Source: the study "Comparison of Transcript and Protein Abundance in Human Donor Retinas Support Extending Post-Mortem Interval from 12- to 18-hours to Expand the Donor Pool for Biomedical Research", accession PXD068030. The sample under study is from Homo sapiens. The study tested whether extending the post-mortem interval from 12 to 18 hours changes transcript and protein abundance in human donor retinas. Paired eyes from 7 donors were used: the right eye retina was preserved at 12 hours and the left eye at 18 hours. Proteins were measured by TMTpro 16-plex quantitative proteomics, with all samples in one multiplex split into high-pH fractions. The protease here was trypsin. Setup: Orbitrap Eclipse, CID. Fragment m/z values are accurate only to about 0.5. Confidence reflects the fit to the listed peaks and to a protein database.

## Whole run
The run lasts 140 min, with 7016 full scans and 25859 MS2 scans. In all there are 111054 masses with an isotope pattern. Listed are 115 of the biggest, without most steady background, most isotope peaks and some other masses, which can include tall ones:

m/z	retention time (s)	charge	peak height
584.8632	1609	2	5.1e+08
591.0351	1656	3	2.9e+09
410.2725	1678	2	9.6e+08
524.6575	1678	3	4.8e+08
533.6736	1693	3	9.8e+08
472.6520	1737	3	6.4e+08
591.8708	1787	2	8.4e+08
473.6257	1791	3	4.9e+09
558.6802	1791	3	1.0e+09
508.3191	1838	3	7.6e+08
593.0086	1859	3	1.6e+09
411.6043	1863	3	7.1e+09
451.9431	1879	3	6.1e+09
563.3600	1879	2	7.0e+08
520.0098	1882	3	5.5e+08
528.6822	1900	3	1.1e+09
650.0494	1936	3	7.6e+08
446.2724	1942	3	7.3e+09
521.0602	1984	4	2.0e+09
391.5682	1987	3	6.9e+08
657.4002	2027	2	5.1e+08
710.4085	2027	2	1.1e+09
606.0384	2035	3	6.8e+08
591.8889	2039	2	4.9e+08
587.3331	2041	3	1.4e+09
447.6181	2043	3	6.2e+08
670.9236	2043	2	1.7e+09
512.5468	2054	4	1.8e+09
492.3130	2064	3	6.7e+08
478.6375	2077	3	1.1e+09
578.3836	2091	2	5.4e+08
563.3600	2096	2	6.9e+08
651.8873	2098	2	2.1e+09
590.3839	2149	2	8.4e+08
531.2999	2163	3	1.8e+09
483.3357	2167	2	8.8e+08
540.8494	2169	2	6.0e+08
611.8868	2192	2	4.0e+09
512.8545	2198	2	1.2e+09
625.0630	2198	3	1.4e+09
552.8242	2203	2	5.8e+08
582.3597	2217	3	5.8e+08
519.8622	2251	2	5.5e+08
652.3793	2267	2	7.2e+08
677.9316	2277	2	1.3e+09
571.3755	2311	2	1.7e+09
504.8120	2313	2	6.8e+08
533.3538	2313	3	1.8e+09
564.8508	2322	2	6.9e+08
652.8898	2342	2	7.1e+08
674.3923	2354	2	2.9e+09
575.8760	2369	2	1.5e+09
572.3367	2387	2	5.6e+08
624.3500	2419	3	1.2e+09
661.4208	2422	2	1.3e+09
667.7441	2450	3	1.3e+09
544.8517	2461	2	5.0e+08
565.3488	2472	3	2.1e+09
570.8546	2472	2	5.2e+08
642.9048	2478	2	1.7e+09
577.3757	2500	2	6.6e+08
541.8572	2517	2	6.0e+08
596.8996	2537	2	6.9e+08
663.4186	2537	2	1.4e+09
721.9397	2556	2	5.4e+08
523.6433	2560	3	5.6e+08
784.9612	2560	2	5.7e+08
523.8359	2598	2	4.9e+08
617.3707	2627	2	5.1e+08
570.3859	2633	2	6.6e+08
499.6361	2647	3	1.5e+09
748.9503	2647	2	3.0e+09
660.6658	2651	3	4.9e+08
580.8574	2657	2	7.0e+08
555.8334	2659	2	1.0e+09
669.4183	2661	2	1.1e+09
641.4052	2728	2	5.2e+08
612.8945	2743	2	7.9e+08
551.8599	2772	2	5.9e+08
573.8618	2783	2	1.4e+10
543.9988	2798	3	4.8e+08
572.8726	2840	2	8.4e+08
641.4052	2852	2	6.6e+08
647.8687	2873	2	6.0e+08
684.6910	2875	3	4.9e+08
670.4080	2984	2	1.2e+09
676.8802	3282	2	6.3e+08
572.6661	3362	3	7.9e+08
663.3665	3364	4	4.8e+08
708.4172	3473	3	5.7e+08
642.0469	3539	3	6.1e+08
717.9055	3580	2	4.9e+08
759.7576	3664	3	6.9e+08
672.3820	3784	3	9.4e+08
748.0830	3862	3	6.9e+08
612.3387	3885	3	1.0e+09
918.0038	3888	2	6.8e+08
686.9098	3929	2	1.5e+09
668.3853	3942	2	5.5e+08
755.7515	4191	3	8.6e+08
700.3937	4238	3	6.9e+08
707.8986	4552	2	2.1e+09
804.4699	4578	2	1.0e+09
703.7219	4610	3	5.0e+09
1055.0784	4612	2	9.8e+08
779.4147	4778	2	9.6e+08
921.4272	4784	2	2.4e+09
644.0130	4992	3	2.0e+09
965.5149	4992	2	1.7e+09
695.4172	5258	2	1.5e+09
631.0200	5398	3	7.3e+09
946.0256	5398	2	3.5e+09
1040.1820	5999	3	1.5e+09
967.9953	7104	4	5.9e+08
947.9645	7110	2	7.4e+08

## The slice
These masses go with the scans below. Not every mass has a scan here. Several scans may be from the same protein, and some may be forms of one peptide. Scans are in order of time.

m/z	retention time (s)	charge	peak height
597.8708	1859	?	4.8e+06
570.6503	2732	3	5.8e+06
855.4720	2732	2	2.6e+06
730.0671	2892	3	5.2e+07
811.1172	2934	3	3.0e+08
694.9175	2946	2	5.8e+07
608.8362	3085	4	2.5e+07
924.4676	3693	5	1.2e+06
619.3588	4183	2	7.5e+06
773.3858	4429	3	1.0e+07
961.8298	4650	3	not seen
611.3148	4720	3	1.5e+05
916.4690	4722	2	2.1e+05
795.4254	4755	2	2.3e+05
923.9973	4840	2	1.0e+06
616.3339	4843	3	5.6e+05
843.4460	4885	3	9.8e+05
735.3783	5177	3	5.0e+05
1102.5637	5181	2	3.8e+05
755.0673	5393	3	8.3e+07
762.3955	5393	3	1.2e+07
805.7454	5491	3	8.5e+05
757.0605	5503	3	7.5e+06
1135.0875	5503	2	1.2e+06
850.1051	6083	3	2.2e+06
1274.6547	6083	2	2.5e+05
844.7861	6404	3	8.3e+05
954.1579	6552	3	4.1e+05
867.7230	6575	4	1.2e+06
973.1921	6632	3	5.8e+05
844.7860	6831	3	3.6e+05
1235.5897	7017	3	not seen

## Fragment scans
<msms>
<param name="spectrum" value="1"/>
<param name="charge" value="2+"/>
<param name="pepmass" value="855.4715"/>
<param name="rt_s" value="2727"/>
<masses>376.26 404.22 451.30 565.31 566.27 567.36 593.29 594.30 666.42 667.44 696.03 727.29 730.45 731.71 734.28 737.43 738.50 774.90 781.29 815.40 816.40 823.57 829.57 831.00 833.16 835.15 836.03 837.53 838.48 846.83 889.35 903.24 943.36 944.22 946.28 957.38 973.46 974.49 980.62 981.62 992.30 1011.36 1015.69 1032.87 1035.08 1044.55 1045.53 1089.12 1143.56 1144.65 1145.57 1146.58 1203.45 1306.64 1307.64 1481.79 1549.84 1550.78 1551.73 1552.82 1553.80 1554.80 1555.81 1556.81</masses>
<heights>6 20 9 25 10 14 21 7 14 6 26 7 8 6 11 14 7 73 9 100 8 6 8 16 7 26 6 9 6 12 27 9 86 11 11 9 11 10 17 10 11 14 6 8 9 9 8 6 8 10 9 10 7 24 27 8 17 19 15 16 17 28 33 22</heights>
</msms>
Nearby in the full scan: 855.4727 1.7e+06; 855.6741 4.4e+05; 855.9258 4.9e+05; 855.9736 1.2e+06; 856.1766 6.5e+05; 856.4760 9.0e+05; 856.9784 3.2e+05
Top hit: [TMTpro]-VYYNEATGGK[TMTpro] [very likely, 90%]
Protein: Tubulin beta-4B chain (TUBB4B, P68371) (or a close relative)
Peak assignments:
a1: 376.26
b1: 404.22
y1: 451.30
y3: 565.31
y3 isotope: 566.27
b2: 567.36
y4: 666.42
y4 isotope: 667.44
b3: 730.45
y5: 737.43
y5 isotope: 738.50
b5: 973.46
y7: 980.62
y7 isotope: 981.62
b6: 1044.55
y8: 1143.56
b7: 1145.57
y9: 1306.64

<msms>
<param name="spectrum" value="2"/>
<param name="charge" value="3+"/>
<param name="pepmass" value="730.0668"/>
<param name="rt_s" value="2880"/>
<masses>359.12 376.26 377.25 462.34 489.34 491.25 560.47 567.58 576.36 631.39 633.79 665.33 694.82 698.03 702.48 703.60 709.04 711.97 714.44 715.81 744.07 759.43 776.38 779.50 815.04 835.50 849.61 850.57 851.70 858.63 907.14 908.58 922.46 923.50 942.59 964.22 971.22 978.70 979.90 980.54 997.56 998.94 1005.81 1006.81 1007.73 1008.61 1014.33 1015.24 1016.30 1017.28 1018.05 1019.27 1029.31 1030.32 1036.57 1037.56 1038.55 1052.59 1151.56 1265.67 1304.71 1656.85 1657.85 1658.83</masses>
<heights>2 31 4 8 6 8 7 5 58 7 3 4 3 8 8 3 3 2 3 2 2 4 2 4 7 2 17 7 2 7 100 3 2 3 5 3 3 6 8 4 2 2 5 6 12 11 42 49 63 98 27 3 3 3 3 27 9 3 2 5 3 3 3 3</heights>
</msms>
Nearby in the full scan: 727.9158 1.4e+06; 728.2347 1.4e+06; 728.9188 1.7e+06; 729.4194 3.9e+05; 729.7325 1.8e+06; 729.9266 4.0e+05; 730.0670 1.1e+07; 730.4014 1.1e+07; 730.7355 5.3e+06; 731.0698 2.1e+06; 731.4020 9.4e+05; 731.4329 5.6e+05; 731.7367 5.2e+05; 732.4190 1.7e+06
Top hit: no reliable match

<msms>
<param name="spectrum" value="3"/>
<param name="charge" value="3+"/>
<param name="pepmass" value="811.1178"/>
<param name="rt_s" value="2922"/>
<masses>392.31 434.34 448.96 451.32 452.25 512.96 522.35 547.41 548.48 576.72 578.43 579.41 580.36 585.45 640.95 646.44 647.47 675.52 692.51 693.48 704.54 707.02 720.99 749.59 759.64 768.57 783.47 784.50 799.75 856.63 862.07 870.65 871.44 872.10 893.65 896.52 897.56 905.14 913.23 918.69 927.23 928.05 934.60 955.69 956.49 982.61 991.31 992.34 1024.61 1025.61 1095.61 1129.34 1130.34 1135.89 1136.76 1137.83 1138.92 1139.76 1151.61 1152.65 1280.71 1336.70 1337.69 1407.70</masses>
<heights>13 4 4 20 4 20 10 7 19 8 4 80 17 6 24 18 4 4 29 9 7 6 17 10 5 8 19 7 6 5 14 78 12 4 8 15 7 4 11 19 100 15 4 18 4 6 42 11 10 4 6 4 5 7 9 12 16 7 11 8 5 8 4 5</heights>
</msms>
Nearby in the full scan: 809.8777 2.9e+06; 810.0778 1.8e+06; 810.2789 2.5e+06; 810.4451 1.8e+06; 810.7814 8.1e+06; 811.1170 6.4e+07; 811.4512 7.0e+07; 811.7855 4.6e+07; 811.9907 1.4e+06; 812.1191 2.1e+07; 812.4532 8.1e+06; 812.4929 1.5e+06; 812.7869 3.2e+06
Top hit: [TMTpro]-EIVHIQAGQC[Carbamidomethyl]GNQIGAK[TMTpro] [toss-up, 50%]; else [TMTpro]-EIVHLQAGQC[Carbamidomethyl]GNQIGAK[TMTpro] [toss-up, 50%]
Protein: Tubulin beta-4B chain (TUBB4B, P68371) (or a close relative)
Peak assignments, assuming the first:
b4(2+): 392.31
b5(2+): 448.96
y1: 451.32
y1 isotope: 452.25
b6(2+): 512.96
y2: 522.35
b2: 547.41
b7(2+): 548.48
b8(2+) or y8(2+): 576.72
y3: 579.41
y3 isotope: 580.36
b9(2+): 640.95
b3: 646.44
b3 isotope: 647.47
y4-17: 675.52
y4: 692.51
y4 isotope: 693.48
y11(2+): 704.54
b10(2+): 720.99
b11(2+): 749.59
y12(2+): 768.57
b4: 783.47
b4 isotope: 784.50
b13(2+): 870.65
y14(2+): 893.65
b5: 896.52
b5 isotope: 897.56
b14(2+): 927.23
y6: 934.60
b15(2+): 955.69
b16(2+): 991.31
b6: 1024.61
b6 isotope: 1025.61
b7: 1095.61
y8: 1151.61
b9: 1280.71
y10: 1336.70
y10 isotope: 1337.69
y11: 1407.70

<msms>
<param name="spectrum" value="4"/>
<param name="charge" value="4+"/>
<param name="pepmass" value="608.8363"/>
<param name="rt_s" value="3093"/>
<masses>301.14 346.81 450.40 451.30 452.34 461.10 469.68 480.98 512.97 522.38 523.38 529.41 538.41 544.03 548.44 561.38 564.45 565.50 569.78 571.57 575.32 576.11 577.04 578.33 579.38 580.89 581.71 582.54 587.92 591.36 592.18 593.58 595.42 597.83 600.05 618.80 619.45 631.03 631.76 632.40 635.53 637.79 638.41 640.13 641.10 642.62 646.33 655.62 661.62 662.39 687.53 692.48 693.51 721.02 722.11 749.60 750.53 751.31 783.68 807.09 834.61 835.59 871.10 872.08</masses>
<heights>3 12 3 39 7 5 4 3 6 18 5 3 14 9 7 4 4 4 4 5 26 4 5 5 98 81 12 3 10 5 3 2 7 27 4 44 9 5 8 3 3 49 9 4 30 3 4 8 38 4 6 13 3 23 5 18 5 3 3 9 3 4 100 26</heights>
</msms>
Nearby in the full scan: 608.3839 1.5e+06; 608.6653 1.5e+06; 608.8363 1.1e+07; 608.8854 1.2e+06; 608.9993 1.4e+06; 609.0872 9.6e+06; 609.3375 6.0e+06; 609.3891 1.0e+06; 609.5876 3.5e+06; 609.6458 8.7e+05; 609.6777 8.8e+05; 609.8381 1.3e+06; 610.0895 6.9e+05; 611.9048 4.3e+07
Top hit: [TMTpro]-EIVHIQAGQC[Carbamidomethyl]GN[Deamidated]QIGAK[TMTpro] [long shot, 35%]; else [TMTpro]-EIVHLQAGQC[Carbamidomethyl]GN[Deamidated]QIGAK[TMTpro] [long shot, 35%]; else [TMTpro]-EIVHIQ[Deamidated]AGQC[Carbamidomethyl]GNQIGAK[TMTpro] [long shot, 10%]; else [TMTpro]-EIVHIQAGQ[Deamidated]C[Carbamidomethyl]GNQIGAK[TMTpro] [long shot, 10%]
Protein: Tubulin beta-4B chain (TUBB4B, P68371) (or a close relative)
Peak assignments, assuming the first:
y4(2+): 346.81
y1: 451.30
y1 isotope: 452.34
y2: 522.38
y2 isotope: 523.38
y3: 579.38
b9(2+) or y9(2+): 641.10
b3: 646.33
y4: 692.48
y4 isotope: 693.51
b10(2+): 721.02
b11(2+): 749.60
b12(2+): 807.09
b13(2+): 871.10

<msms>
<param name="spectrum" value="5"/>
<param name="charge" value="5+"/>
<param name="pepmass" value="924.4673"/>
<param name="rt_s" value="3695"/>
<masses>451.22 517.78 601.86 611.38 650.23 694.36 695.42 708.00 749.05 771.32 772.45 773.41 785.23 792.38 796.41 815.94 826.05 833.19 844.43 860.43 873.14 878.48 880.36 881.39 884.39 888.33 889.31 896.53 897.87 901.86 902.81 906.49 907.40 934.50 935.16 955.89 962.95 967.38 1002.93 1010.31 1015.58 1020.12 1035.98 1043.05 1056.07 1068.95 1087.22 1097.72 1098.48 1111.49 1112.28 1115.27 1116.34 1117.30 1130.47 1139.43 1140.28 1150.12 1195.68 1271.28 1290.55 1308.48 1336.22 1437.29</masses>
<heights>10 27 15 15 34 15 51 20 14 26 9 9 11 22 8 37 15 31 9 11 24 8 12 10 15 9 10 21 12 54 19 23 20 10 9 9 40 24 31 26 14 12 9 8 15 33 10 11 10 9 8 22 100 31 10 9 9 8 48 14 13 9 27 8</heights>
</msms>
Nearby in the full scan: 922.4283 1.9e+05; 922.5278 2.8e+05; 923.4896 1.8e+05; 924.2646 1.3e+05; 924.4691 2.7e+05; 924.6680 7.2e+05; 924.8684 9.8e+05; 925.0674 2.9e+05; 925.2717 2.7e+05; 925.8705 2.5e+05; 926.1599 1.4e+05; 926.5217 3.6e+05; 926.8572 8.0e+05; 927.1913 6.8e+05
Top hit: [TMTpro]-K[TMTpro]APEPAPDTK[TMTpro]PAEAEPVEEEHYC[Carbamidomethyl]DMLC[Carbamidomethyl]C[Carbamidomethyl]K[TMTpro] [near certain, 99%]
Protein: Cyclic nucleotide-gated channel beta-1 (CNGB1, Q14028)
Peak assignments:
y1: 451.22
b4(2+): 517.78
b6(2+): 601.86
y2: 611.38
b7(2+) or b10(3+): 650.23
b8(2+): 708.00
y3: 771.32
y3 isotope: 772.45
b15(3+): 815.94
y10(2+): 860.43
y4: 884.39
y5: 1015.58
y21(3+): 1068.95
y6: 1130.47
y25(3+): 1195.68
y7: 1290.55
y19(2+): 1336.22

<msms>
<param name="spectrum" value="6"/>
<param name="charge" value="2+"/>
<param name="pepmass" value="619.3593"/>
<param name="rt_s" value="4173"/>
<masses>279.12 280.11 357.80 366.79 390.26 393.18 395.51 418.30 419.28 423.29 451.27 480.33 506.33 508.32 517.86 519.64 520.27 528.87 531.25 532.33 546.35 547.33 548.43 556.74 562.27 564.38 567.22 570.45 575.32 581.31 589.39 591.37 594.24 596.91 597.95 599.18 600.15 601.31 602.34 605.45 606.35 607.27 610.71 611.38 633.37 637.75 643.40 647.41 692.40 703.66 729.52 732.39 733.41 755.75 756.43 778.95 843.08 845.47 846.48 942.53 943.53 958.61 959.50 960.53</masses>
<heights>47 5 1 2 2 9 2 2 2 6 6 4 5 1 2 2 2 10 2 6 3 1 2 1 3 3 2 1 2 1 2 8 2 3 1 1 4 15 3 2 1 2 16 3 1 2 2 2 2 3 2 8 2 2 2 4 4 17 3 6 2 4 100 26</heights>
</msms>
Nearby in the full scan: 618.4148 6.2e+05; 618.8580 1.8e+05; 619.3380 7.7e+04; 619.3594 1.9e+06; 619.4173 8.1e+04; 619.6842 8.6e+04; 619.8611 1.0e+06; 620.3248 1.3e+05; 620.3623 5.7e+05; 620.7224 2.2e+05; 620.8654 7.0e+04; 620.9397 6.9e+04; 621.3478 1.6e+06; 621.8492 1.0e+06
Top hit: [TMTpro]-VAASVLNPY [near certain, 99%]
Protein: ATP synthase peripheral stalk subunit OSCP, mitochondrial (ATP5PO, P48047)
Peak assignments:
y2: 279.12
y3: 393.18
y4: 506.33
b3: 546.35
b3 isotope: 547.33
b5: 732.39
b5 isotope: 733.41
b6: 845.47
b6 isotope: 846.48
b7-17: 942.53
b7-17 isotope: 943.53
b7: 959.50
b7 isotope: 960.53

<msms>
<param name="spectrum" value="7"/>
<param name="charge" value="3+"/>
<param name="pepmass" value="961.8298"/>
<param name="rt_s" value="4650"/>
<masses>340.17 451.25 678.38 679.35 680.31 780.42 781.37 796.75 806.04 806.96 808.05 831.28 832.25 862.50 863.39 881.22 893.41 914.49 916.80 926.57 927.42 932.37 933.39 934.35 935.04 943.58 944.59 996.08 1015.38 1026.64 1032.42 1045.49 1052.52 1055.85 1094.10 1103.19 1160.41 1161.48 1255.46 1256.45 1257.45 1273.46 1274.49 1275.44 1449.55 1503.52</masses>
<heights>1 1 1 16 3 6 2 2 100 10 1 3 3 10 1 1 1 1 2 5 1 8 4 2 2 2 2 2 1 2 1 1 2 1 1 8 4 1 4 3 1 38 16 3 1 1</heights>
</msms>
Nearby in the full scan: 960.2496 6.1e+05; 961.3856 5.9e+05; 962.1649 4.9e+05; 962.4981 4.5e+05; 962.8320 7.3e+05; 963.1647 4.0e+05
Top hit: NENPVDYTVQIPPSTTYAITPMK[TMTpro] [very likely, 90%]
Protein: Interleukin enhancer-binding factor 3 (ILF3, Q12906)
Peak assignments:
y3: 679.35
y3 isotope: 680.31
y4: 780.42
y4 isotope: 781.37
y12(2+): 806.04
y13(2+): 862.50
y14(2+): 926.57
b9: 1032.42
b19(2+): 1052.52
b20(2+): 1103.19
b10: 1160.41
b10 isotope: 1161.48
b11-18: 1255.46
b11-18 isotope: 1256.45
b11: 1273.46
b11 isotope: 1274.49

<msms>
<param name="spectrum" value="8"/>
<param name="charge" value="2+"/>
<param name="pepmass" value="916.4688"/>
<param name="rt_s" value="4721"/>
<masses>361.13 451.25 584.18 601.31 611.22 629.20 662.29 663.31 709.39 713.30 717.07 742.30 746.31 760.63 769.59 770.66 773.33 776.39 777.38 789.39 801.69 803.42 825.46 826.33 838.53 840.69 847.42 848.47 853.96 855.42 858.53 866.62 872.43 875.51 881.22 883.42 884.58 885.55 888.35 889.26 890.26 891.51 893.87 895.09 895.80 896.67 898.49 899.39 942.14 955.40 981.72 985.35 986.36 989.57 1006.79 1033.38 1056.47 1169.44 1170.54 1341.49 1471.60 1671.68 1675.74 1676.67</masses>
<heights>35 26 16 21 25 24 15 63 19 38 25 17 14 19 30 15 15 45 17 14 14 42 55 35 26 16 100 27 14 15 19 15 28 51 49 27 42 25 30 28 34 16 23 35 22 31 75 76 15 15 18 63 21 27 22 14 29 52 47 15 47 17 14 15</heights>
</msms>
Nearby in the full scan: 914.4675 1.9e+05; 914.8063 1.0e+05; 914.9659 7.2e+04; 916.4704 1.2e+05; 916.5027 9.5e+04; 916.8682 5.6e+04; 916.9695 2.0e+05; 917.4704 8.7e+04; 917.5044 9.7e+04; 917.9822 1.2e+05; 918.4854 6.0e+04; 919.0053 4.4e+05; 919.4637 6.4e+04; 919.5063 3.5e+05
Top hit: [TMTpro]-SVGDLAPPEWDWR [near certain, 99%]
Protein: Cathepsin F (CTSF, Q9UBX1)
Peak assignments:
y2: 361.13
y4: 662.29
b4: 663.31
y5-18: 773.33
b5: 776.39
b5 isotope: 777.38
b6: 847.42
b6 isotope: 848.47
y6: 888.35
y7: 985.35
y7 isotope: 986.36
y8: 1056.47
y9: 1169.44
y11: 1341.49
b11: 1471.60

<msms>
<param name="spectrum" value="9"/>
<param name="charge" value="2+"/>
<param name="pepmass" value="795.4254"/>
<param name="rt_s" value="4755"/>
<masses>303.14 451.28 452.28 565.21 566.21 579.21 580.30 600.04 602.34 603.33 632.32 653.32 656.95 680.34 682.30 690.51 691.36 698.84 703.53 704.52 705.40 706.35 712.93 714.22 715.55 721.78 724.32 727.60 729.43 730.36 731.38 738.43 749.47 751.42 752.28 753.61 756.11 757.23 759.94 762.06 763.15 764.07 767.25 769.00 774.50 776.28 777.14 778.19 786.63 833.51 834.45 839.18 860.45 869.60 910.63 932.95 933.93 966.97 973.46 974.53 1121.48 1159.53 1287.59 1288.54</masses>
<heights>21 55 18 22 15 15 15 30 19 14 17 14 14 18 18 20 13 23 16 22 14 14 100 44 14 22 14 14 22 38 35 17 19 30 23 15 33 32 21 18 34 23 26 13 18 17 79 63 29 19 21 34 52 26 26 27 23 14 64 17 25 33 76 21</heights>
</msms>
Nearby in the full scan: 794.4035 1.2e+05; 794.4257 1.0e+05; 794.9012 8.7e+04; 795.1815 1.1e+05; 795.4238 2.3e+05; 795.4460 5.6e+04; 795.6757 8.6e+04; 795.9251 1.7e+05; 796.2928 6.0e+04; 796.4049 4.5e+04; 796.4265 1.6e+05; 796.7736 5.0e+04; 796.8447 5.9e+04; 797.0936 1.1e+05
Top hit: [TMTpro]-NAAAVELWQHF [near certain, 98%]
Protein: Nesprin-3 (SYNE3, Q6ZMZ3)
Peak assignments:
y2: 303.14
b4: 632.32
b10(2+): 712.93
y5: 730.36
p-18(2+): 786.63
b6: 860.45
b7: 973.46
b7 isotope: 974.53
b8: 1159.53
b9: 1287.59
b9 isotope: 1288.54

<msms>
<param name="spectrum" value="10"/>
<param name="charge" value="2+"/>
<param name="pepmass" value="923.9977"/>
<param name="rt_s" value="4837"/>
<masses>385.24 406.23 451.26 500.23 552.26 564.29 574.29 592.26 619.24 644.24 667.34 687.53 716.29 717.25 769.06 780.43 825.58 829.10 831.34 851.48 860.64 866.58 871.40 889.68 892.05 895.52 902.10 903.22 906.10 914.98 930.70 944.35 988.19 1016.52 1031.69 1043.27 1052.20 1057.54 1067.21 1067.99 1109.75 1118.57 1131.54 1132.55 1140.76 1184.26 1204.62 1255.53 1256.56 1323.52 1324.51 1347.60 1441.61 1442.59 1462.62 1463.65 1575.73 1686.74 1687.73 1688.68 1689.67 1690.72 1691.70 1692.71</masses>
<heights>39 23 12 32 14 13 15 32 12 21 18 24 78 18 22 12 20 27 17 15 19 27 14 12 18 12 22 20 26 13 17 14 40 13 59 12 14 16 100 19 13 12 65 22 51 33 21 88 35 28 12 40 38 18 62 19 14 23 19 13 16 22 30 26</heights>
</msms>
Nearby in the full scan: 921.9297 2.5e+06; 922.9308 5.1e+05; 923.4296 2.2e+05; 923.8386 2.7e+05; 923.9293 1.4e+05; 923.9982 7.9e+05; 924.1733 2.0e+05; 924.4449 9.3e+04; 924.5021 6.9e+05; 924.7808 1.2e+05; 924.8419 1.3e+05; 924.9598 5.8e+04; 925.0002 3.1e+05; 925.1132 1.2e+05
Top hit: [TMTpro]-TWPTIIDTDDLPR [near certain, 99%]
Protein: Disco-interacting protein 2 homolog B (DIP2B, Q9P265)
Peak assignments:
y3: 385.24
b1: 406.23
y4: 500.23
a2: 564.29
b2-18: 574.29
b2: 592.26
y6: 716.29
y6 isotope: 717.25
y7: 831.34
p-18(2+): 914.98
y8: 944.35
b6: 1016.52
y9: 1057.54
b7: 1131.54
b7 isotope: 1132.55
a8: 1204.62
y11: 1255.53
y11 isotope: 1256.56
b9: 1347.60
y12: 1441.61
y12 isotope: 1442.59
b10: 1462.62
b10 isotope: 1463.65
b11: 1575.73

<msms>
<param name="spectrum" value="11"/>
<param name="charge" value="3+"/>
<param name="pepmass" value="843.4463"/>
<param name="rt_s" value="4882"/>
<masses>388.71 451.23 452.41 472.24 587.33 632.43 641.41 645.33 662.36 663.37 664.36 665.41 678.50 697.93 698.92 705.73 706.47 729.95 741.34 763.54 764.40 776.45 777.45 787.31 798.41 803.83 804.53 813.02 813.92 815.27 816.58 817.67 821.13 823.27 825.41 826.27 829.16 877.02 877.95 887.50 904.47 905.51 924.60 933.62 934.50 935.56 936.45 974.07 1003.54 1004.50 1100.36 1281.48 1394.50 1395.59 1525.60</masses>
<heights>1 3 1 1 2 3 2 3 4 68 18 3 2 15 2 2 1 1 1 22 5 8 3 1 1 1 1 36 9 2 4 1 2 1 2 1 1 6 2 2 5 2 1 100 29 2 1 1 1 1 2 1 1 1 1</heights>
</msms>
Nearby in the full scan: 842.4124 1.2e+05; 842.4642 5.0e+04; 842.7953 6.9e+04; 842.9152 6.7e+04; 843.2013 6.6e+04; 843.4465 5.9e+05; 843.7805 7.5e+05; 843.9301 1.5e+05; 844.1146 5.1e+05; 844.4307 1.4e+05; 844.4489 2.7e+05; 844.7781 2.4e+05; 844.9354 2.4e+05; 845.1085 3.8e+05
Top hit: [TMTpro]-SQGMLDESELMVQLPDK[TMTpro] [near certain, 99%]
Protein: Cyclic nucleotide-gated channel beta-1 (CNGB1, Q14028)
Peak assignments:
y1: 451.23
b9-18(2+): 632.43
b9(2+): 641.41
y3-18: 645.33
y3: 663.37
y3 isotope: 664.36
b10(2+): 697.93
b11(2+): 763.54
y4: 776.45
y4 isotope: 777.45
b12(2+): 813.02
b13(2+): 877.02
y5: 904.47
y5 isotope: 905.51
b14(2+): 933.62

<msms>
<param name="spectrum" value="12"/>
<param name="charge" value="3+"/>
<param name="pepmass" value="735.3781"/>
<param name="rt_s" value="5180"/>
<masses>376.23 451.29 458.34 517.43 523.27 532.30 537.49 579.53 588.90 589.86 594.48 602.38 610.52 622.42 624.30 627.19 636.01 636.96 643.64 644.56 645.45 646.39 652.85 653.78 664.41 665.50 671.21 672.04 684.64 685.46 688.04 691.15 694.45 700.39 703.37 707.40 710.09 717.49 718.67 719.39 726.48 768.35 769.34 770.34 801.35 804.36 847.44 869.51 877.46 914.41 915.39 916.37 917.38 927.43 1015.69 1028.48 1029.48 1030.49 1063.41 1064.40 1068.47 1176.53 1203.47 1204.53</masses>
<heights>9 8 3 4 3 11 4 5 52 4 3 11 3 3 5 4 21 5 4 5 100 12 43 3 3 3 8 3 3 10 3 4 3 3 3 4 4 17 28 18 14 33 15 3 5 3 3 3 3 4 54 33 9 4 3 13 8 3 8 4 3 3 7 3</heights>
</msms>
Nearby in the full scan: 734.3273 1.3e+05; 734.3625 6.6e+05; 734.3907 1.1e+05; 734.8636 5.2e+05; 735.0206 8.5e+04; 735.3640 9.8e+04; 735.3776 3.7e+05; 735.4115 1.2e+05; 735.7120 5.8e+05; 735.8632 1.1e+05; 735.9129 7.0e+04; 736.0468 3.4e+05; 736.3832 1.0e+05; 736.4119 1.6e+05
Top hit: [TMTpro]-APEDSSGDLIFPSYFVR [near certain, 99%]
Protein: Intermembrane lipid transfer protein VPS13D (VPS13D, Q5THJ4)
Peak assignments:
b1: 376.23
b8(2+): 532.30
b9(2+): 588.90
b3: 602.38
b10(2+): 645.45
y5: 671.21
y5 isotope: 672.04
b11(2+): 718.67
y6: 768.35
y6 isotope: 769.34
b5: 804.36
y7: 915.39
y7 isotope: 916.37
y8: 1028.48
y8 isotope: 1029.48
b8: 1063.41
b8 isotope: 1064.40
b9: 1176.53

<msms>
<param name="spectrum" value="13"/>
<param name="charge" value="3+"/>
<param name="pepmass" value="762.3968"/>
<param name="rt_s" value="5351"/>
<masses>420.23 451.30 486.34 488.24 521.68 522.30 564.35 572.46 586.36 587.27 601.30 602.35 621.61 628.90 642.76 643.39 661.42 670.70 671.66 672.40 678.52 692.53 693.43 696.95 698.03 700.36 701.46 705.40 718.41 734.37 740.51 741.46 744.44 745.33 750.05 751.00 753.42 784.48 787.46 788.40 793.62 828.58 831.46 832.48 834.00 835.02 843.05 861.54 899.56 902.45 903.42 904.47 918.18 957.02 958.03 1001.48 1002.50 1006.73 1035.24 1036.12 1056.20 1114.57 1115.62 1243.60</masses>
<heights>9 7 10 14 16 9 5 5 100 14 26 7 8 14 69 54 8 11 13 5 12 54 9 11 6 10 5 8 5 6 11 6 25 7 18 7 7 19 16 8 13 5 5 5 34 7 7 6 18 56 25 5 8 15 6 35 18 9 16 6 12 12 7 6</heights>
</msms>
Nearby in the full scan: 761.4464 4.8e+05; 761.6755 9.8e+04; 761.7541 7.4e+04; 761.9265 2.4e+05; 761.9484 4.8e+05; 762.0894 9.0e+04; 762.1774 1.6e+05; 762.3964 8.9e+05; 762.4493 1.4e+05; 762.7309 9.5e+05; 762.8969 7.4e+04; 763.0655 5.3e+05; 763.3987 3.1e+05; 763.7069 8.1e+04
Top hit: [TMTpro]-GHYTEGAELVDSVLDVVR with a sodium ion in place of a proton (+21.982 Da); the site is not settled [very likely, 90%]
Protein: Tubulin beta-4B chain (TUBB4B, P68371) (or a close relative)
Peak assignments:
b6(2+): 486.34
y4: 488.24
b7(2+): 521.68
b8(2+): 586.36
y5: 601.30
y5 isotope: 602.35
b9(2+): 642.76
b10(2+): 692.53
y6: 700.36
y6 isotope: 701.46
b11(2+): 750.05
b12-18(2+): 784.48
y7: 787.46
y7 isotope: 788.40
b12(2+): 793.62
b13-18(2+): 834.00
b13(2+): 843.05
b14(2+): 899.56
y8: 902.45
y8 isotope: 903.42
b15(2+): 957.02
y9: 1001.48
y9 isotope: 1002.50
b16(2+): 1006.73
b17(2+): 1056.20
y10: 1114.57
y10 isotope: 1115.62
y11: 1243.60

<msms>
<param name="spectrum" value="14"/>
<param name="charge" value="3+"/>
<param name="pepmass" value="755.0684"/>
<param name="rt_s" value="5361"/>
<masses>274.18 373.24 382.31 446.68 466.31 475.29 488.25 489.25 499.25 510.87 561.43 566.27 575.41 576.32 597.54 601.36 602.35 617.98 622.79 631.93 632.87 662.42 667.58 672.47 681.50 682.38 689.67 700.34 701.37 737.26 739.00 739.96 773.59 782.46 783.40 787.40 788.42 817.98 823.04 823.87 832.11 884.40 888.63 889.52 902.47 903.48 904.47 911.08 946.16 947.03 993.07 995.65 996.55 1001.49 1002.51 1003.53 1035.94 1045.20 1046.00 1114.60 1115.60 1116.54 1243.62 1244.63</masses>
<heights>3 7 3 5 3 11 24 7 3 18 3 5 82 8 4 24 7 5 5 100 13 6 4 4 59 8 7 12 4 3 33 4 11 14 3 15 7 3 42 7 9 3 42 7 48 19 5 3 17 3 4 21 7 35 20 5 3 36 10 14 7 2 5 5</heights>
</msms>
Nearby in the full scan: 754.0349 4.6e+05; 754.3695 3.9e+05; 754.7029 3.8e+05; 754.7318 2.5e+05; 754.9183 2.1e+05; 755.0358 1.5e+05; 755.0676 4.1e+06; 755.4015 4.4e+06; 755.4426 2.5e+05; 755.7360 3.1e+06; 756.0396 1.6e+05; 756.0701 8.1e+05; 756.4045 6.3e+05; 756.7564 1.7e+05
Against scan 13, this peptide measures about 21.99 Da lighter. Recurring here: that scan's y4, y5, y6, y7, y8, y9, y10 and y11. Moved by the same mass, divided by the ion's charge: scan 13's b6(2+) to 475.29, b7(2+) to 510.87, b8(2+) to 575.41, b9(2+) to 631.93, b10(2+) to 681.50.
Top hit: [TMTpro]-GHYTEGAELVDSVLDVVR [near certain, 99%]
Protein: Tubulin beta-4B chain (TUBB4B, P68371) (or a close relative)
Peak assignments:
y2: 274.18
y3: 373.24
b4(2+): 382.31
b5(2+): 446.68
b6(2+): 475.29
y4: 488.25
y4 isotope: 489.25
b2: 499.25
b7(2+): 510.87
b8(2+): 575.41
y5: 601.36
y5 isotope: 602.35
b9(2+): 631.93
b3: 662.42
b10(2+): 681.50
y6: 700.34
y6 isotope: 701.37
b11(2+): 739.00
b12-18(2+): 773.59
b12(2+): 782.46
y7: 787.40
y7 isotope: 788.42
b13-18(2+): 823.04
b13(2+): 832.11
y8-18: 884.40
b14(2+): 888.63
y8: 902.47
y8 isotope: 903.48
b15(2+): 946.16
b16(2+): 995.65
y9: 1001.49
y9 isotope: 1002.51
b17(2+): 1045.20
y10: 1114.60
y10 isotope: 1115.60
y11: 1243.62

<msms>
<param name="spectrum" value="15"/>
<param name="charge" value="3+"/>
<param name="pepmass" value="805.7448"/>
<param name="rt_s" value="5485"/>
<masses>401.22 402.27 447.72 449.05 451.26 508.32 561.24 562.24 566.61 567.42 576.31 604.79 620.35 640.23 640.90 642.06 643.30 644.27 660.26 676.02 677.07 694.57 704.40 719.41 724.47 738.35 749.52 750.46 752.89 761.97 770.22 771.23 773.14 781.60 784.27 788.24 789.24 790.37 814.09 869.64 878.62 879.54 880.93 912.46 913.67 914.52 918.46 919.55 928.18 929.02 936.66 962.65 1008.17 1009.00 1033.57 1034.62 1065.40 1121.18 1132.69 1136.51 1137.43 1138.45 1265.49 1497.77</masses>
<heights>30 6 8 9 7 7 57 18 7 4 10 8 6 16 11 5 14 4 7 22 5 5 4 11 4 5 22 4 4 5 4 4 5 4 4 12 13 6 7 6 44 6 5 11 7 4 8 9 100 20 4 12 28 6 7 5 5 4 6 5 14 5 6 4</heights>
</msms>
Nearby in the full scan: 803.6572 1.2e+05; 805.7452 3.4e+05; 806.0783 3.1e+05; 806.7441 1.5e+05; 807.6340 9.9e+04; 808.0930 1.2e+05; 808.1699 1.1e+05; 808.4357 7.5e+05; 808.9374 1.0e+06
Top hit: [TMTpro]-TTLVAGSVVM[Oxidation]AFEEVC[Carbamidomethyl]PER [near certain, 99%]
Protein: AP-3 complex subunit beta-2 (AP3B2, Q13367)
Peak assignments:
y3: 401.22
y3 isotope: 402.27
y4: 561.24
y4 isotope: 562.24
b3: 620.35
b10(2+): 640.23
y5-17: 643.30
y5-17 isotope: 644.27
y5: 660.26
b11(2+): 676.02
b4: 719.41
b12(2+): 749.52
y6: 789.24
b14-18(2+): 869.64
b14(2+): 878.62
y7: 918.46
b15(2+): 928.18
b16(2+): 1008.17
b8: 1033.57
b8 isotope: 1034.62
y8: 1065.40
b18(2+): 1121.18
b9: 1132.69
y9: 1136.51
y10-18: 1265.49
b12: 1497.77

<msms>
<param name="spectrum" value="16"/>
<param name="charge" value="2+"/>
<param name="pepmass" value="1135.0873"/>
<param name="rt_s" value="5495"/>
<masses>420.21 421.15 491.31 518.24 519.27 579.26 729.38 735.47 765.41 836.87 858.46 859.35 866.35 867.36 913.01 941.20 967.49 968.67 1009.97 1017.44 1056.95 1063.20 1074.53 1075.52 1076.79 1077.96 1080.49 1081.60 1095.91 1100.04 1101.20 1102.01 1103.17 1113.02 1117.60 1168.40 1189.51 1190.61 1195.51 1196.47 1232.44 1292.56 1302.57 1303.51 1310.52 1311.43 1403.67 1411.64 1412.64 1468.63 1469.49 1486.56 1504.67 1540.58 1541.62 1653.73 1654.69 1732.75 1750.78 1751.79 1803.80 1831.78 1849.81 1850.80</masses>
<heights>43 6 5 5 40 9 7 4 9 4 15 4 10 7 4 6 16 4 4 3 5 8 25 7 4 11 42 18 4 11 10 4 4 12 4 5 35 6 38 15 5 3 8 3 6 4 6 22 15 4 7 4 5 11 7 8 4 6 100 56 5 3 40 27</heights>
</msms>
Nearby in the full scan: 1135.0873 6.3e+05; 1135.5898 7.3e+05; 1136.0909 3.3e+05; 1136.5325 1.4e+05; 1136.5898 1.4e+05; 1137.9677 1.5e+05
Top hit: [TMTpro]-DVPLETDDLTTWLYQR [near certain, 99%]
Protein: Acyl-CoA:lysophosphatidylglycerol acyltransferase 1 (LPGAT1, Q92604)
Peak assignments:
b1: 420.21
b1 isotope: 421.15
a2: 491.31
b2: 519.27
y4: 579.26
b4: 729.38
y5: 765.41
b5: 858.46
b5 isotope: 859.35
y6: 866.35
y7: 967.49
y7 isotope: 968.67
b7: 1074.53
b7 isotope: 1075.52
y8: 1080.49
y8 isotope: 1081.60
b8: 1189.51
b8 isotope: 1190.61
y9: 1195.51
y9 isotope: 1196.47
y10-18: 1292.56
b9: 1302.57
b9 isotope: 1303.51
y10: 1310.52
y10 isotope: 1311.43
b10: 1403.67
y11: 1411.64
y11 isotope: 1412.64
b11: 1504.67
y12: 1540.58
y12 isotope: 1541.62
y13: 1653.73
y13 isotope: 1654.69
y14-18: 1732.75
y14: 1750.78
y14 isotope: 1751.79
b13: 1803.80
y15-18: 1831.78
y15: 1849.81
y15 isotope: 1850.80

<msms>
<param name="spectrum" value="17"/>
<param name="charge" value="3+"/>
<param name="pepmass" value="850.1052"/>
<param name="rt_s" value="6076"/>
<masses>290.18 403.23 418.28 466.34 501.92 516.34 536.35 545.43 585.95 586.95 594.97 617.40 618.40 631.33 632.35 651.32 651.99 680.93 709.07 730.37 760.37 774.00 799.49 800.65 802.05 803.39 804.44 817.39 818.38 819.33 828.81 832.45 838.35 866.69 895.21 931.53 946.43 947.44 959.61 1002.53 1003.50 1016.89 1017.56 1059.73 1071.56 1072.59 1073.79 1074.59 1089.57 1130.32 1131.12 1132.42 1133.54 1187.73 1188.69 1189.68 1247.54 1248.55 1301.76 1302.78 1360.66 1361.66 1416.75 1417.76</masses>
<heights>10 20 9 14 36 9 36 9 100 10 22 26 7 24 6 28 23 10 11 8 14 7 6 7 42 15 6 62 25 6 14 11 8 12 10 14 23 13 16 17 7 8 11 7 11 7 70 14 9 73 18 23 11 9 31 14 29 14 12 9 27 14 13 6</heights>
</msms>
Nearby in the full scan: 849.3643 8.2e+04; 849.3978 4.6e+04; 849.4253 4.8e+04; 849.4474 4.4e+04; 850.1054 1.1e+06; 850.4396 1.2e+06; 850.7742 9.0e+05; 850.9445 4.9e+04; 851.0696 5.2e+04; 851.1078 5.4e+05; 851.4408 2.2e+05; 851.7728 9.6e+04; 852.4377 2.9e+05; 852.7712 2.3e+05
Top hit: [TMTpro]-IAQWQASVLDWEGEDILDR [near certain, 99%]
Protein: Rho guanine nucleotide exchange factor 9 (ARHGEF9, O43307)
Peak assignments:
y2: 290.18
y3: 403.23
b1: 418.28
b6(2+): 501.92
y4: 516.34
b7(2+): 545.43
b8(2+): 594.97
b3: 617.40
b3 isotope: 618.40
y5: 631.33
y5 isotope: 632.35
b9(2+): 651.32
y11(2+): 680.93
b10(2+): 709.07
y12(2+): 730.37
y6: 760.37
y13(2+): 774.00
y7-18: 799.49
b11(2+): 802.05
b4: 803.39
b4 isotope: 804.44
y7: 817.39
y7 isotope: 818.38
b12(2+): 866.69
b13(2+): 895.21
b5: 931.53
y8: 946.43
y8 isotope: 947.44
b14(2+): 959.61
b6: 1002.53
b6 isotope: 1003.50
b15(2+): 1016.89
b7-18: 1071.56
b16(2+): 1073.79
b7: 1089.57
b17(2+): 1130.32
y9: 1132.42
y9 isotope: 1133.54
b18(2+): 1187.73
b8: 1188.69
b8 isotope: 1189.68
y10: 1247.54
y10 isotope: 1248.55
b9: 1301.76
b9 isotope: 1302.78
y11: 1360.66
y11 isotope: 1361.66
b10: 1416.75
b10 isotope: 1417.76

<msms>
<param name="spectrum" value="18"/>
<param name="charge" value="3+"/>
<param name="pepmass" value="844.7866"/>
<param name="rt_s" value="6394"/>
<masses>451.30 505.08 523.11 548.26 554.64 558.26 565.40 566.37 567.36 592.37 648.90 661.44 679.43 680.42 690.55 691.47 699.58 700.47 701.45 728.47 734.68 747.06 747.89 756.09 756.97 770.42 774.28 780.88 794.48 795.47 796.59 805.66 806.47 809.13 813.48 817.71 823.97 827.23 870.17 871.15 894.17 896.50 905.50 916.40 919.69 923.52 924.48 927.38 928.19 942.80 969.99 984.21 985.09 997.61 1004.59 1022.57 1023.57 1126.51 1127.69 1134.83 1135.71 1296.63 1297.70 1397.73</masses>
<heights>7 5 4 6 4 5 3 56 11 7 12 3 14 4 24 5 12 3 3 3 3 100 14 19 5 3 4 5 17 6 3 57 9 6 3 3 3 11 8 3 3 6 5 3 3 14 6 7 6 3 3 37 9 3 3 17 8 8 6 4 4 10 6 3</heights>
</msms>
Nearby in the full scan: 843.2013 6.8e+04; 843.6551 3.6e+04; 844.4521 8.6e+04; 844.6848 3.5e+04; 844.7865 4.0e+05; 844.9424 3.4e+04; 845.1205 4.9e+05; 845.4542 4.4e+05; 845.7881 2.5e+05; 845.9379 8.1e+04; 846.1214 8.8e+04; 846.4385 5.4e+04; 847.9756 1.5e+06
Top hit: [TMTpro]-MTDIMTEGITIVEDIN[Deamidated]K[TMTpro] [near certain, 98%]
Protein: Syntaxin-binding protein 1 (STXBP1, P61764)
Peak assignments:
y1: 451.30
y2: 566.37
y2 isotope: 567.36
b8(2+): 592.37
b9(2+): 648.90
y3-18: 661.44
y3: 679.43
y3 isotope: 680.42
b10-18(2+): 690.55
b10(2+): 699.58
b11-18(2+): 747.06
b11(2+): 756.09
y4: 794.48
y4 isotope: 795.47
b12(2+): 805.66
b5: 896.50
y5-18: 905.50
y5: 923.52
y5 isotope: 924.48
b15(2+): 984.21
b6: 997.61
y6-18: 1004.59
y6: 1022.57
y6 isotope: 1023.57
b7: 1126.51
b7 isotope: 1127.69
b9: 1296.63
b9 isotope: 1297.70
b10: 1397.73

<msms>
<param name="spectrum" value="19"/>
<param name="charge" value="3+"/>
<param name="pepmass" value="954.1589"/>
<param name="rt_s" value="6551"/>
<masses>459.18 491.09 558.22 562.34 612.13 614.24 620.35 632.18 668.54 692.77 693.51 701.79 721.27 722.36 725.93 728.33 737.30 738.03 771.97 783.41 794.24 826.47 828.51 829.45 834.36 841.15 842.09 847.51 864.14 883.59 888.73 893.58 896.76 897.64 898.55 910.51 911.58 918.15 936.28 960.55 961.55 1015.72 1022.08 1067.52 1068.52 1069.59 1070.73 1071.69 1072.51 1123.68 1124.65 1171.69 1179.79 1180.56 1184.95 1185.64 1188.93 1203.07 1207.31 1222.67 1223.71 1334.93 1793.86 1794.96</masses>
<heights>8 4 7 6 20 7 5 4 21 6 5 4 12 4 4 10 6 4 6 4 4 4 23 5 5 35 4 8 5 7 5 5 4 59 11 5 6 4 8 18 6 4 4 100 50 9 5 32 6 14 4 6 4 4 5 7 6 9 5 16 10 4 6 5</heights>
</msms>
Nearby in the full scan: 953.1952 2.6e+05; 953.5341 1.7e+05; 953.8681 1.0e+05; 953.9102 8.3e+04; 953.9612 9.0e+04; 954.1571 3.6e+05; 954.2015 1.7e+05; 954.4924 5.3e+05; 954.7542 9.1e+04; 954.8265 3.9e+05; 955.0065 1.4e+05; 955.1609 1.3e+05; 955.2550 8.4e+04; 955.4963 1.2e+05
Top hit: [TMTpro]-SEVLNIYVLDDDIPELNEYFR [near certain, 99%]
Protein: Adhesion G-protein coupled receptor V1 (ADGRV1, Q8WXG9)
Peak assignments:
b8(2+): 612.13
y4: 614.24
b3: 620.35
b9(2+): 668.54
b10(2+): 725.93
y5: 728.33
b11(2+): 783.41
b12(2+): 841.15
b5: 847.51
b13(2+): 897.64
b6: 960.55
b6 isotope: 961.55
y8: 1067.52
y8 isotope: 1068.52
b7: 1123.68
b7 isotope: 1124.65
b18-18(2+): 1179.79
b8: 1222.67
b8 isotope: 1223.71
b13: 1793.86
b13 isotope: 1794.96

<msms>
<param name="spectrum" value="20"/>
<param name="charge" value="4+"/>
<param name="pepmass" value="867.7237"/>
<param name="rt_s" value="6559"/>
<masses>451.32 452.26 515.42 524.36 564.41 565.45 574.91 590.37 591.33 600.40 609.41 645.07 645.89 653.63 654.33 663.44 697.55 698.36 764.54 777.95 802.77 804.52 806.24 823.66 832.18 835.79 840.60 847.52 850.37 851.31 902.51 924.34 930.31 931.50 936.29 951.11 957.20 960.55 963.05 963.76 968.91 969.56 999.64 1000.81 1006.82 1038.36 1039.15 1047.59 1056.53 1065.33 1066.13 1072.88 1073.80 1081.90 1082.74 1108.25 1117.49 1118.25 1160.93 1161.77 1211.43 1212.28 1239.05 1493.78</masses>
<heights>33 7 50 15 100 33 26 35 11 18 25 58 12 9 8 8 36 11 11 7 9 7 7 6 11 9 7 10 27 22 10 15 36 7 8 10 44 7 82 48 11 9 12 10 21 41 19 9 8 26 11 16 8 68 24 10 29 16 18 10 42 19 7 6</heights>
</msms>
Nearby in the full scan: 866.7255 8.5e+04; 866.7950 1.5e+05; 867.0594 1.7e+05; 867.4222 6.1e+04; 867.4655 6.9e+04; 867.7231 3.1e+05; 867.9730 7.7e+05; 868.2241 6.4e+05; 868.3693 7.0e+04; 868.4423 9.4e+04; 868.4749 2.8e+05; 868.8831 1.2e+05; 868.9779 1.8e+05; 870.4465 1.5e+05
Top hit: [TMTpro]-GEVPC[Carbamidomethyl]TVTSASPLEEATLSELK[Succinyl]TVLK[TMTpro] [long shot, 35%]
Protein: ATP synthase peripheral stalk subunit OSCP, mitochondrial (ATP5PO, P48047), if the peptide is right
Peak assignments:
y1: 451.32
y1 isotope: 452.26
y2: 564.41
y2 isotope: 565.45
b8(2+): 574.91
b3: 590.37
b3 isotope: 591.33
y3: 663.44
b11(2+): 697.55
y4: 764.54
b13(2+): 802.77
b5: 847.52
y23(3+): 960.55
y15(2+): 1038.36
b7: 1047.59
b18-18(2+): 1065.33
y16(2+): 1081.90
b19(2+) or y17(2+): 1117.49
y18(2+): 1160.93
y19(2+): 1211.43
b21(2+): 1239.05

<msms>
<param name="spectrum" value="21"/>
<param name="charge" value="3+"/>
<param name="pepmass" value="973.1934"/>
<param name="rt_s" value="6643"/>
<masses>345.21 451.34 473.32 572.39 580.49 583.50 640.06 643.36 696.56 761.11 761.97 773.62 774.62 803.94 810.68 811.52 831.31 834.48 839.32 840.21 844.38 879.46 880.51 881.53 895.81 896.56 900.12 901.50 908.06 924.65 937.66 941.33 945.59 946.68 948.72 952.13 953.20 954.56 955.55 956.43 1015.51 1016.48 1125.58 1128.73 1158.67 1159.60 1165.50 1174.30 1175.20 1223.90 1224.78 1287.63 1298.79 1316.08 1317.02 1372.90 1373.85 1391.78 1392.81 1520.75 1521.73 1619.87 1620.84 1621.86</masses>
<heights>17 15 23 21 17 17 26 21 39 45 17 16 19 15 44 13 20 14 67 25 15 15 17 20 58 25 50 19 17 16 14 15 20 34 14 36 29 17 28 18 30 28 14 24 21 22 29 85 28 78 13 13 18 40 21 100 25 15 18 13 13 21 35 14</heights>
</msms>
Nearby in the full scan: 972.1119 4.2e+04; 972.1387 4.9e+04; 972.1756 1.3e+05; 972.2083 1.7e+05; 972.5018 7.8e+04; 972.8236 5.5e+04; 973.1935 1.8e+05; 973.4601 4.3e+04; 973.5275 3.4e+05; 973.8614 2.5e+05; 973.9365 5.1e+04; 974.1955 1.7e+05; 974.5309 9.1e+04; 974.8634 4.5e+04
Top hit: [TMTpro]-SMGGAVSAAELLEVGILDEQAVQGLR [near certain, 99%]
Protein: Epiplakin (EPPK1, P58107)
Peak assignments:
y3: 345.21
y4: 473.32
y5: 572.39
b3: 580.49
y6: 643.36
b12(2+): 696.56
b13(2+): 761.11
b14(2+): 810.68
b15(2+): 839.32
b16(2+): 895.81
y17(2+): 941.33
b17(2+): 952.13
y9: 1015.51
y10: 1128.73
b10: 1165.50
b23(2+): 1287.63
y12: 1298.79
b24(2+): 1316.08
b12: 1391.78
b13: 1520.75
b13 isotope: 1521.73
b14: 1619.87

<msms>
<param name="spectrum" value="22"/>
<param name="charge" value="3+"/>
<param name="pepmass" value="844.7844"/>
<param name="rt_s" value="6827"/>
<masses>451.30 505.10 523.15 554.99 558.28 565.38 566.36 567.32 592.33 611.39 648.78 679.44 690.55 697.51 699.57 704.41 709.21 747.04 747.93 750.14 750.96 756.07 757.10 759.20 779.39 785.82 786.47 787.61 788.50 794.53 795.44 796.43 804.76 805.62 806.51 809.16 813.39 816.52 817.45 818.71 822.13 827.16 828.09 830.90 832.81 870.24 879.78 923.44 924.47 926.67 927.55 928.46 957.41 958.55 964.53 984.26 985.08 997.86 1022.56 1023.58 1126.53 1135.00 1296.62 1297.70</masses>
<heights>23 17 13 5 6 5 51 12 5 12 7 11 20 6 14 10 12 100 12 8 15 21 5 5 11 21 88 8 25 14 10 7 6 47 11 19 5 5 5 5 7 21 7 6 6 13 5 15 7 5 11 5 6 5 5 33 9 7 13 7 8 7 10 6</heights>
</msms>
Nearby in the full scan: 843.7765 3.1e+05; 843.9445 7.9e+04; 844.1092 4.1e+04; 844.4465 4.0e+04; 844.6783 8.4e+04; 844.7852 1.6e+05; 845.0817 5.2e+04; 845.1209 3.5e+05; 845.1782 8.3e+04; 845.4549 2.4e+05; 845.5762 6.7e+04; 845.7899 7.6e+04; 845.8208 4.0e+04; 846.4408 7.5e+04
Same precursor as scan 18, but 7 min later. The peaks in common include that scan's b12(2+), b15(2+), y1, y2, y3, y4, y5 and y6.
Top hit: [TMTpro]-MTDIMTEGITIVEDIN[Deamidated]K[TMTpro] [near certain, 98%]
Protein: Syntaxin-binding protein 1 (STXBP1, P61764)
Peak assignments:
y1: 451.30
y2: 566.36
y2 isotope: 567.32
b8(2+): 592.33
b9(2+): 648.78
y3: 679.44
b10-18(2+): 690.55
b10(2+): 699.57
b11-18(2+): 747.04
b11(2+): 756.07
y4: 794.53
b12(2+): 805.62
b13(2+): 870.24
y5: 923.44
y5 isotope: 924.47
b14(2+): 927.55
b15(2+): 984.26
y6: 1022.56
y6 isotope: 1023.58
b7: 1126.53
b9: 1296.62
b9 isotope: 1297.70

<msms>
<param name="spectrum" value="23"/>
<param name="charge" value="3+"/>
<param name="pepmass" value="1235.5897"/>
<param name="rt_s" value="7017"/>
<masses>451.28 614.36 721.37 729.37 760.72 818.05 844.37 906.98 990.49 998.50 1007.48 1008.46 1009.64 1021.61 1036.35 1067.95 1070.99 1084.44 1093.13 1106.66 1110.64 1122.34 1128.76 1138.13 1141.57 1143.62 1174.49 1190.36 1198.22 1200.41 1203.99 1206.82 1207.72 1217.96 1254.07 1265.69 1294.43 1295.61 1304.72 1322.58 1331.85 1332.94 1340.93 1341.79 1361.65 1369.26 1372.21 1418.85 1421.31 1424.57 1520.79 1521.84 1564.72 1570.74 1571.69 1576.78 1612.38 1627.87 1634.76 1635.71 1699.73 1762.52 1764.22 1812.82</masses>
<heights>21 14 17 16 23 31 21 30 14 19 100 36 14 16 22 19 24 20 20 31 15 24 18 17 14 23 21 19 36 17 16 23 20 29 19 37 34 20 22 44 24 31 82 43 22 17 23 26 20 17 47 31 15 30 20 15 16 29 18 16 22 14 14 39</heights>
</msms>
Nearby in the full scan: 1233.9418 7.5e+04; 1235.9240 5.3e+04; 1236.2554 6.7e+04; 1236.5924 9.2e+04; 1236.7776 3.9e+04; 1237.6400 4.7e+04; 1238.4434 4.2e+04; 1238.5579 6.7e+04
Top hit: [TMTpro]-WC[Carbamidomethyl]SFLDNLTEELEENPESTVYDDYK[TMTpro] [near certain, 99%]
Protein: Nucleolar protein 10 (NOL10, Q9BSC4)
Peak assignments:
y1: 451.28
y2: 614.36
y3: 729.37
y11(2+): 818.05
y4: 844.37
b12(2+): 906.98
y5-17: 990.49
b5: 998.50
y5: 1007.48
y5 isotope: 1008.46
b14(2+): 1036.35
y15(2+): 1067.95
b15(2+): 1093.13
y6: 1106.66
b16(2+): 1141.57
y8: 1294.43
y8 isotope: 1295.61
b8-18: 1322.58
b20-18(2+) or b8: 1340.93
y10: 1520.79
y10 isotope: 1521.84
b10: 1570.74
b10 isotope: 1571.69
b24(2+): 1627.87
y11: 1634.76
y11 isotope: 1635.71
b11: 1699.73
b12: 1812.82

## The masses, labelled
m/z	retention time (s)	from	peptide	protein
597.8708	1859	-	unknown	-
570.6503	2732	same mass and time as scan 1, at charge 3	[TMTpro]-VYYNEATGGK[TMTpro]	TUBB4B (or a close relative)
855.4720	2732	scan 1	[TMTpro]-VYYNEATGGK[TMTpro]	TUBB4B (or a close relative)
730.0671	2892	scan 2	unknown	-
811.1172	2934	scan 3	[TMTpro]-EIVHIQAGQC[Carbamidomethyl]GNQIGAK[TMTpro] (I or L uncertain)	TUBB4B (or a close relative)
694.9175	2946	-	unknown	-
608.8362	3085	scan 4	[TMTpro]-EIVHIQAGQC[Carbamidomethyl]GN[Deamidated]QIGAK[TMTpro] (site uncertain)	TUBB4B (or a close relative)
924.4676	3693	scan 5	[TMTpro]-K[TMTpro]APEPAPDTK[TMTpro]PAEAEPVEEEHYC[Carbamidomethyl]DMLC[Carbamidomethyl]C[Carbamidomethyl]K[TMTpro]	CNGB1
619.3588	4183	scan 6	[TMTpro]-VAASVLNPY	ATP5PO
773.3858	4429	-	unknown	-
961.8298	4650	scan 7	NENPVDYTVQIPPSTTYAITPMK[TMTpro]	ILF3
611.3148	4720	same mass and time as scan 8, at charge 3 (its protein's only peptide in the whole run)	[TMTpro]-SVGDLAPPEWDWR	CTSF (rests on one peptide)
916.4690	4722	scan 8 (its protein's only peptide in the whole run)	[TMTpro]-SVGDLAPPEWDWR	CTSF (rests on one peptide)
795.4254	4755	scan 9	[TMTpro]-NAAAVELWQHF	SYNE3
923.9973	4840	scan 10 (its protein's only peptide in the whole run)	[TMTpro]-TWPTIIDTDDLPR	DIP2B (rests on one peptide)
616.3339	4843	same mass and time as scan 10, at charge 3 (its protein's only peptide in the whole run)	[TMTpro]-TWPTIIDTDDLPR	DIP2B (rests on one peptide)
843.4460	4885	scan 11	[TMTpro]-SQGMLDESELMVQLPDK[TMTpro]	CNGB1
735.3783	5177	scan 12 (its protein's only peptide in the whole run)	[TMTpro]-APEDSSGDLIFPSYFVR	VPS13D (rests on one peptide)
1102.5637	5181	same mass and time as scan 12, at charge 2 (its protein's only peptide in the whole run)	[TMTpro]-APEDSSGDLIFPSYFVR	VPS13D (rests on one peptide)
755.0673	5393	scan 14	[TMTpro]-GHYTEGAELVDSVLDVVR	TUBB4B (or a close relative)
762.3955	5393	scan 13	[TMTpro]-GHYTEGAELVDSVLDVVR with a sodium ion in place of a proton (+21.982 Da) (unlocalised)	TUBB4B (or a close relative)
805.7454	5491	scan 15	[TMTpro]-TTLVAGSVVM[Oxidation]AFEEVC[Carbamidomethyl]PER	AP3B2
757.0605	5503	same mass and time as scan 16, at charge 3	[TMTpro]-DVPLETDDLTTWLYQR	LPGAT1
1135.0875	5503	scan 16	[TMTpro]-DVPLETDDLTTWLYQR	LPGAT1
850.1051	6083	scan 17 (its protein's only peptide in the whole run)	[TMTpro]-IAQWQASVLDWEGEDILDR	ARHGEF9 (rests on one peptide)
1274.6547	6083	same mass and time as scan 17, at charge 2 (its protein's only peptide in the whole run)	[TMTpro]-IAQWQASVLDWEGEDILDR	ARHGEF9 (rests on one peptide)
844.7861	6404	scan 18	[TMTpro]-MTDIMTEGITIVEDIN[Deamidated]K[TMTpro]	STXBP1
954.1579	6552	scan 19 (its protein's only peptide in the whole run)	[TMTpro]-SEVLNIYVLDDDIPELNEYFR	ADGRV1 (rests on one peptide)
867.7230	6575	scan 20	[TMTpro]-GEVPC[Carbamidomethyl]TVTSASPLEEATLSELK[Succinyl]TVLK[TMTpro] (only a guess)	ATP5PO, if the peptide is right
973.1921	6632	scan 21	[TMTpro]-SMGGAVSAAELLEVGILDEQAVQGLR	EPPK1
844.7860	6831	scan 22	[TMTpro]-MTDIMTEGITIVEDIN[Deamidated]K[TMTpro]	STXBP1
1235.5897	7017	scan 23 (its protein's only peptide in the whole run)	[TMTpro]-WC[Carbamidomethyl]SFLDNLTEELEENPESTVYDDYK[TMTpro]	NOL10 (rests on one peptide)

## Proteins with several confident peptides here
- Scans 1, 3, 4, 13 and 14: 3 peptides of Tubulin beta-4B chain (TUBB4B, P68371). These scans cover residues 3-19, 49-58 and 104-121 of its 445 residues. Each could also come from a close relative.
- Scans 5 and 11: 2 peptides of Cyclic nucleotide-gated channel beta-1 (CNGB1, Q14028). These scans cover residues 605-633 and 927-943 of its 1251 residues.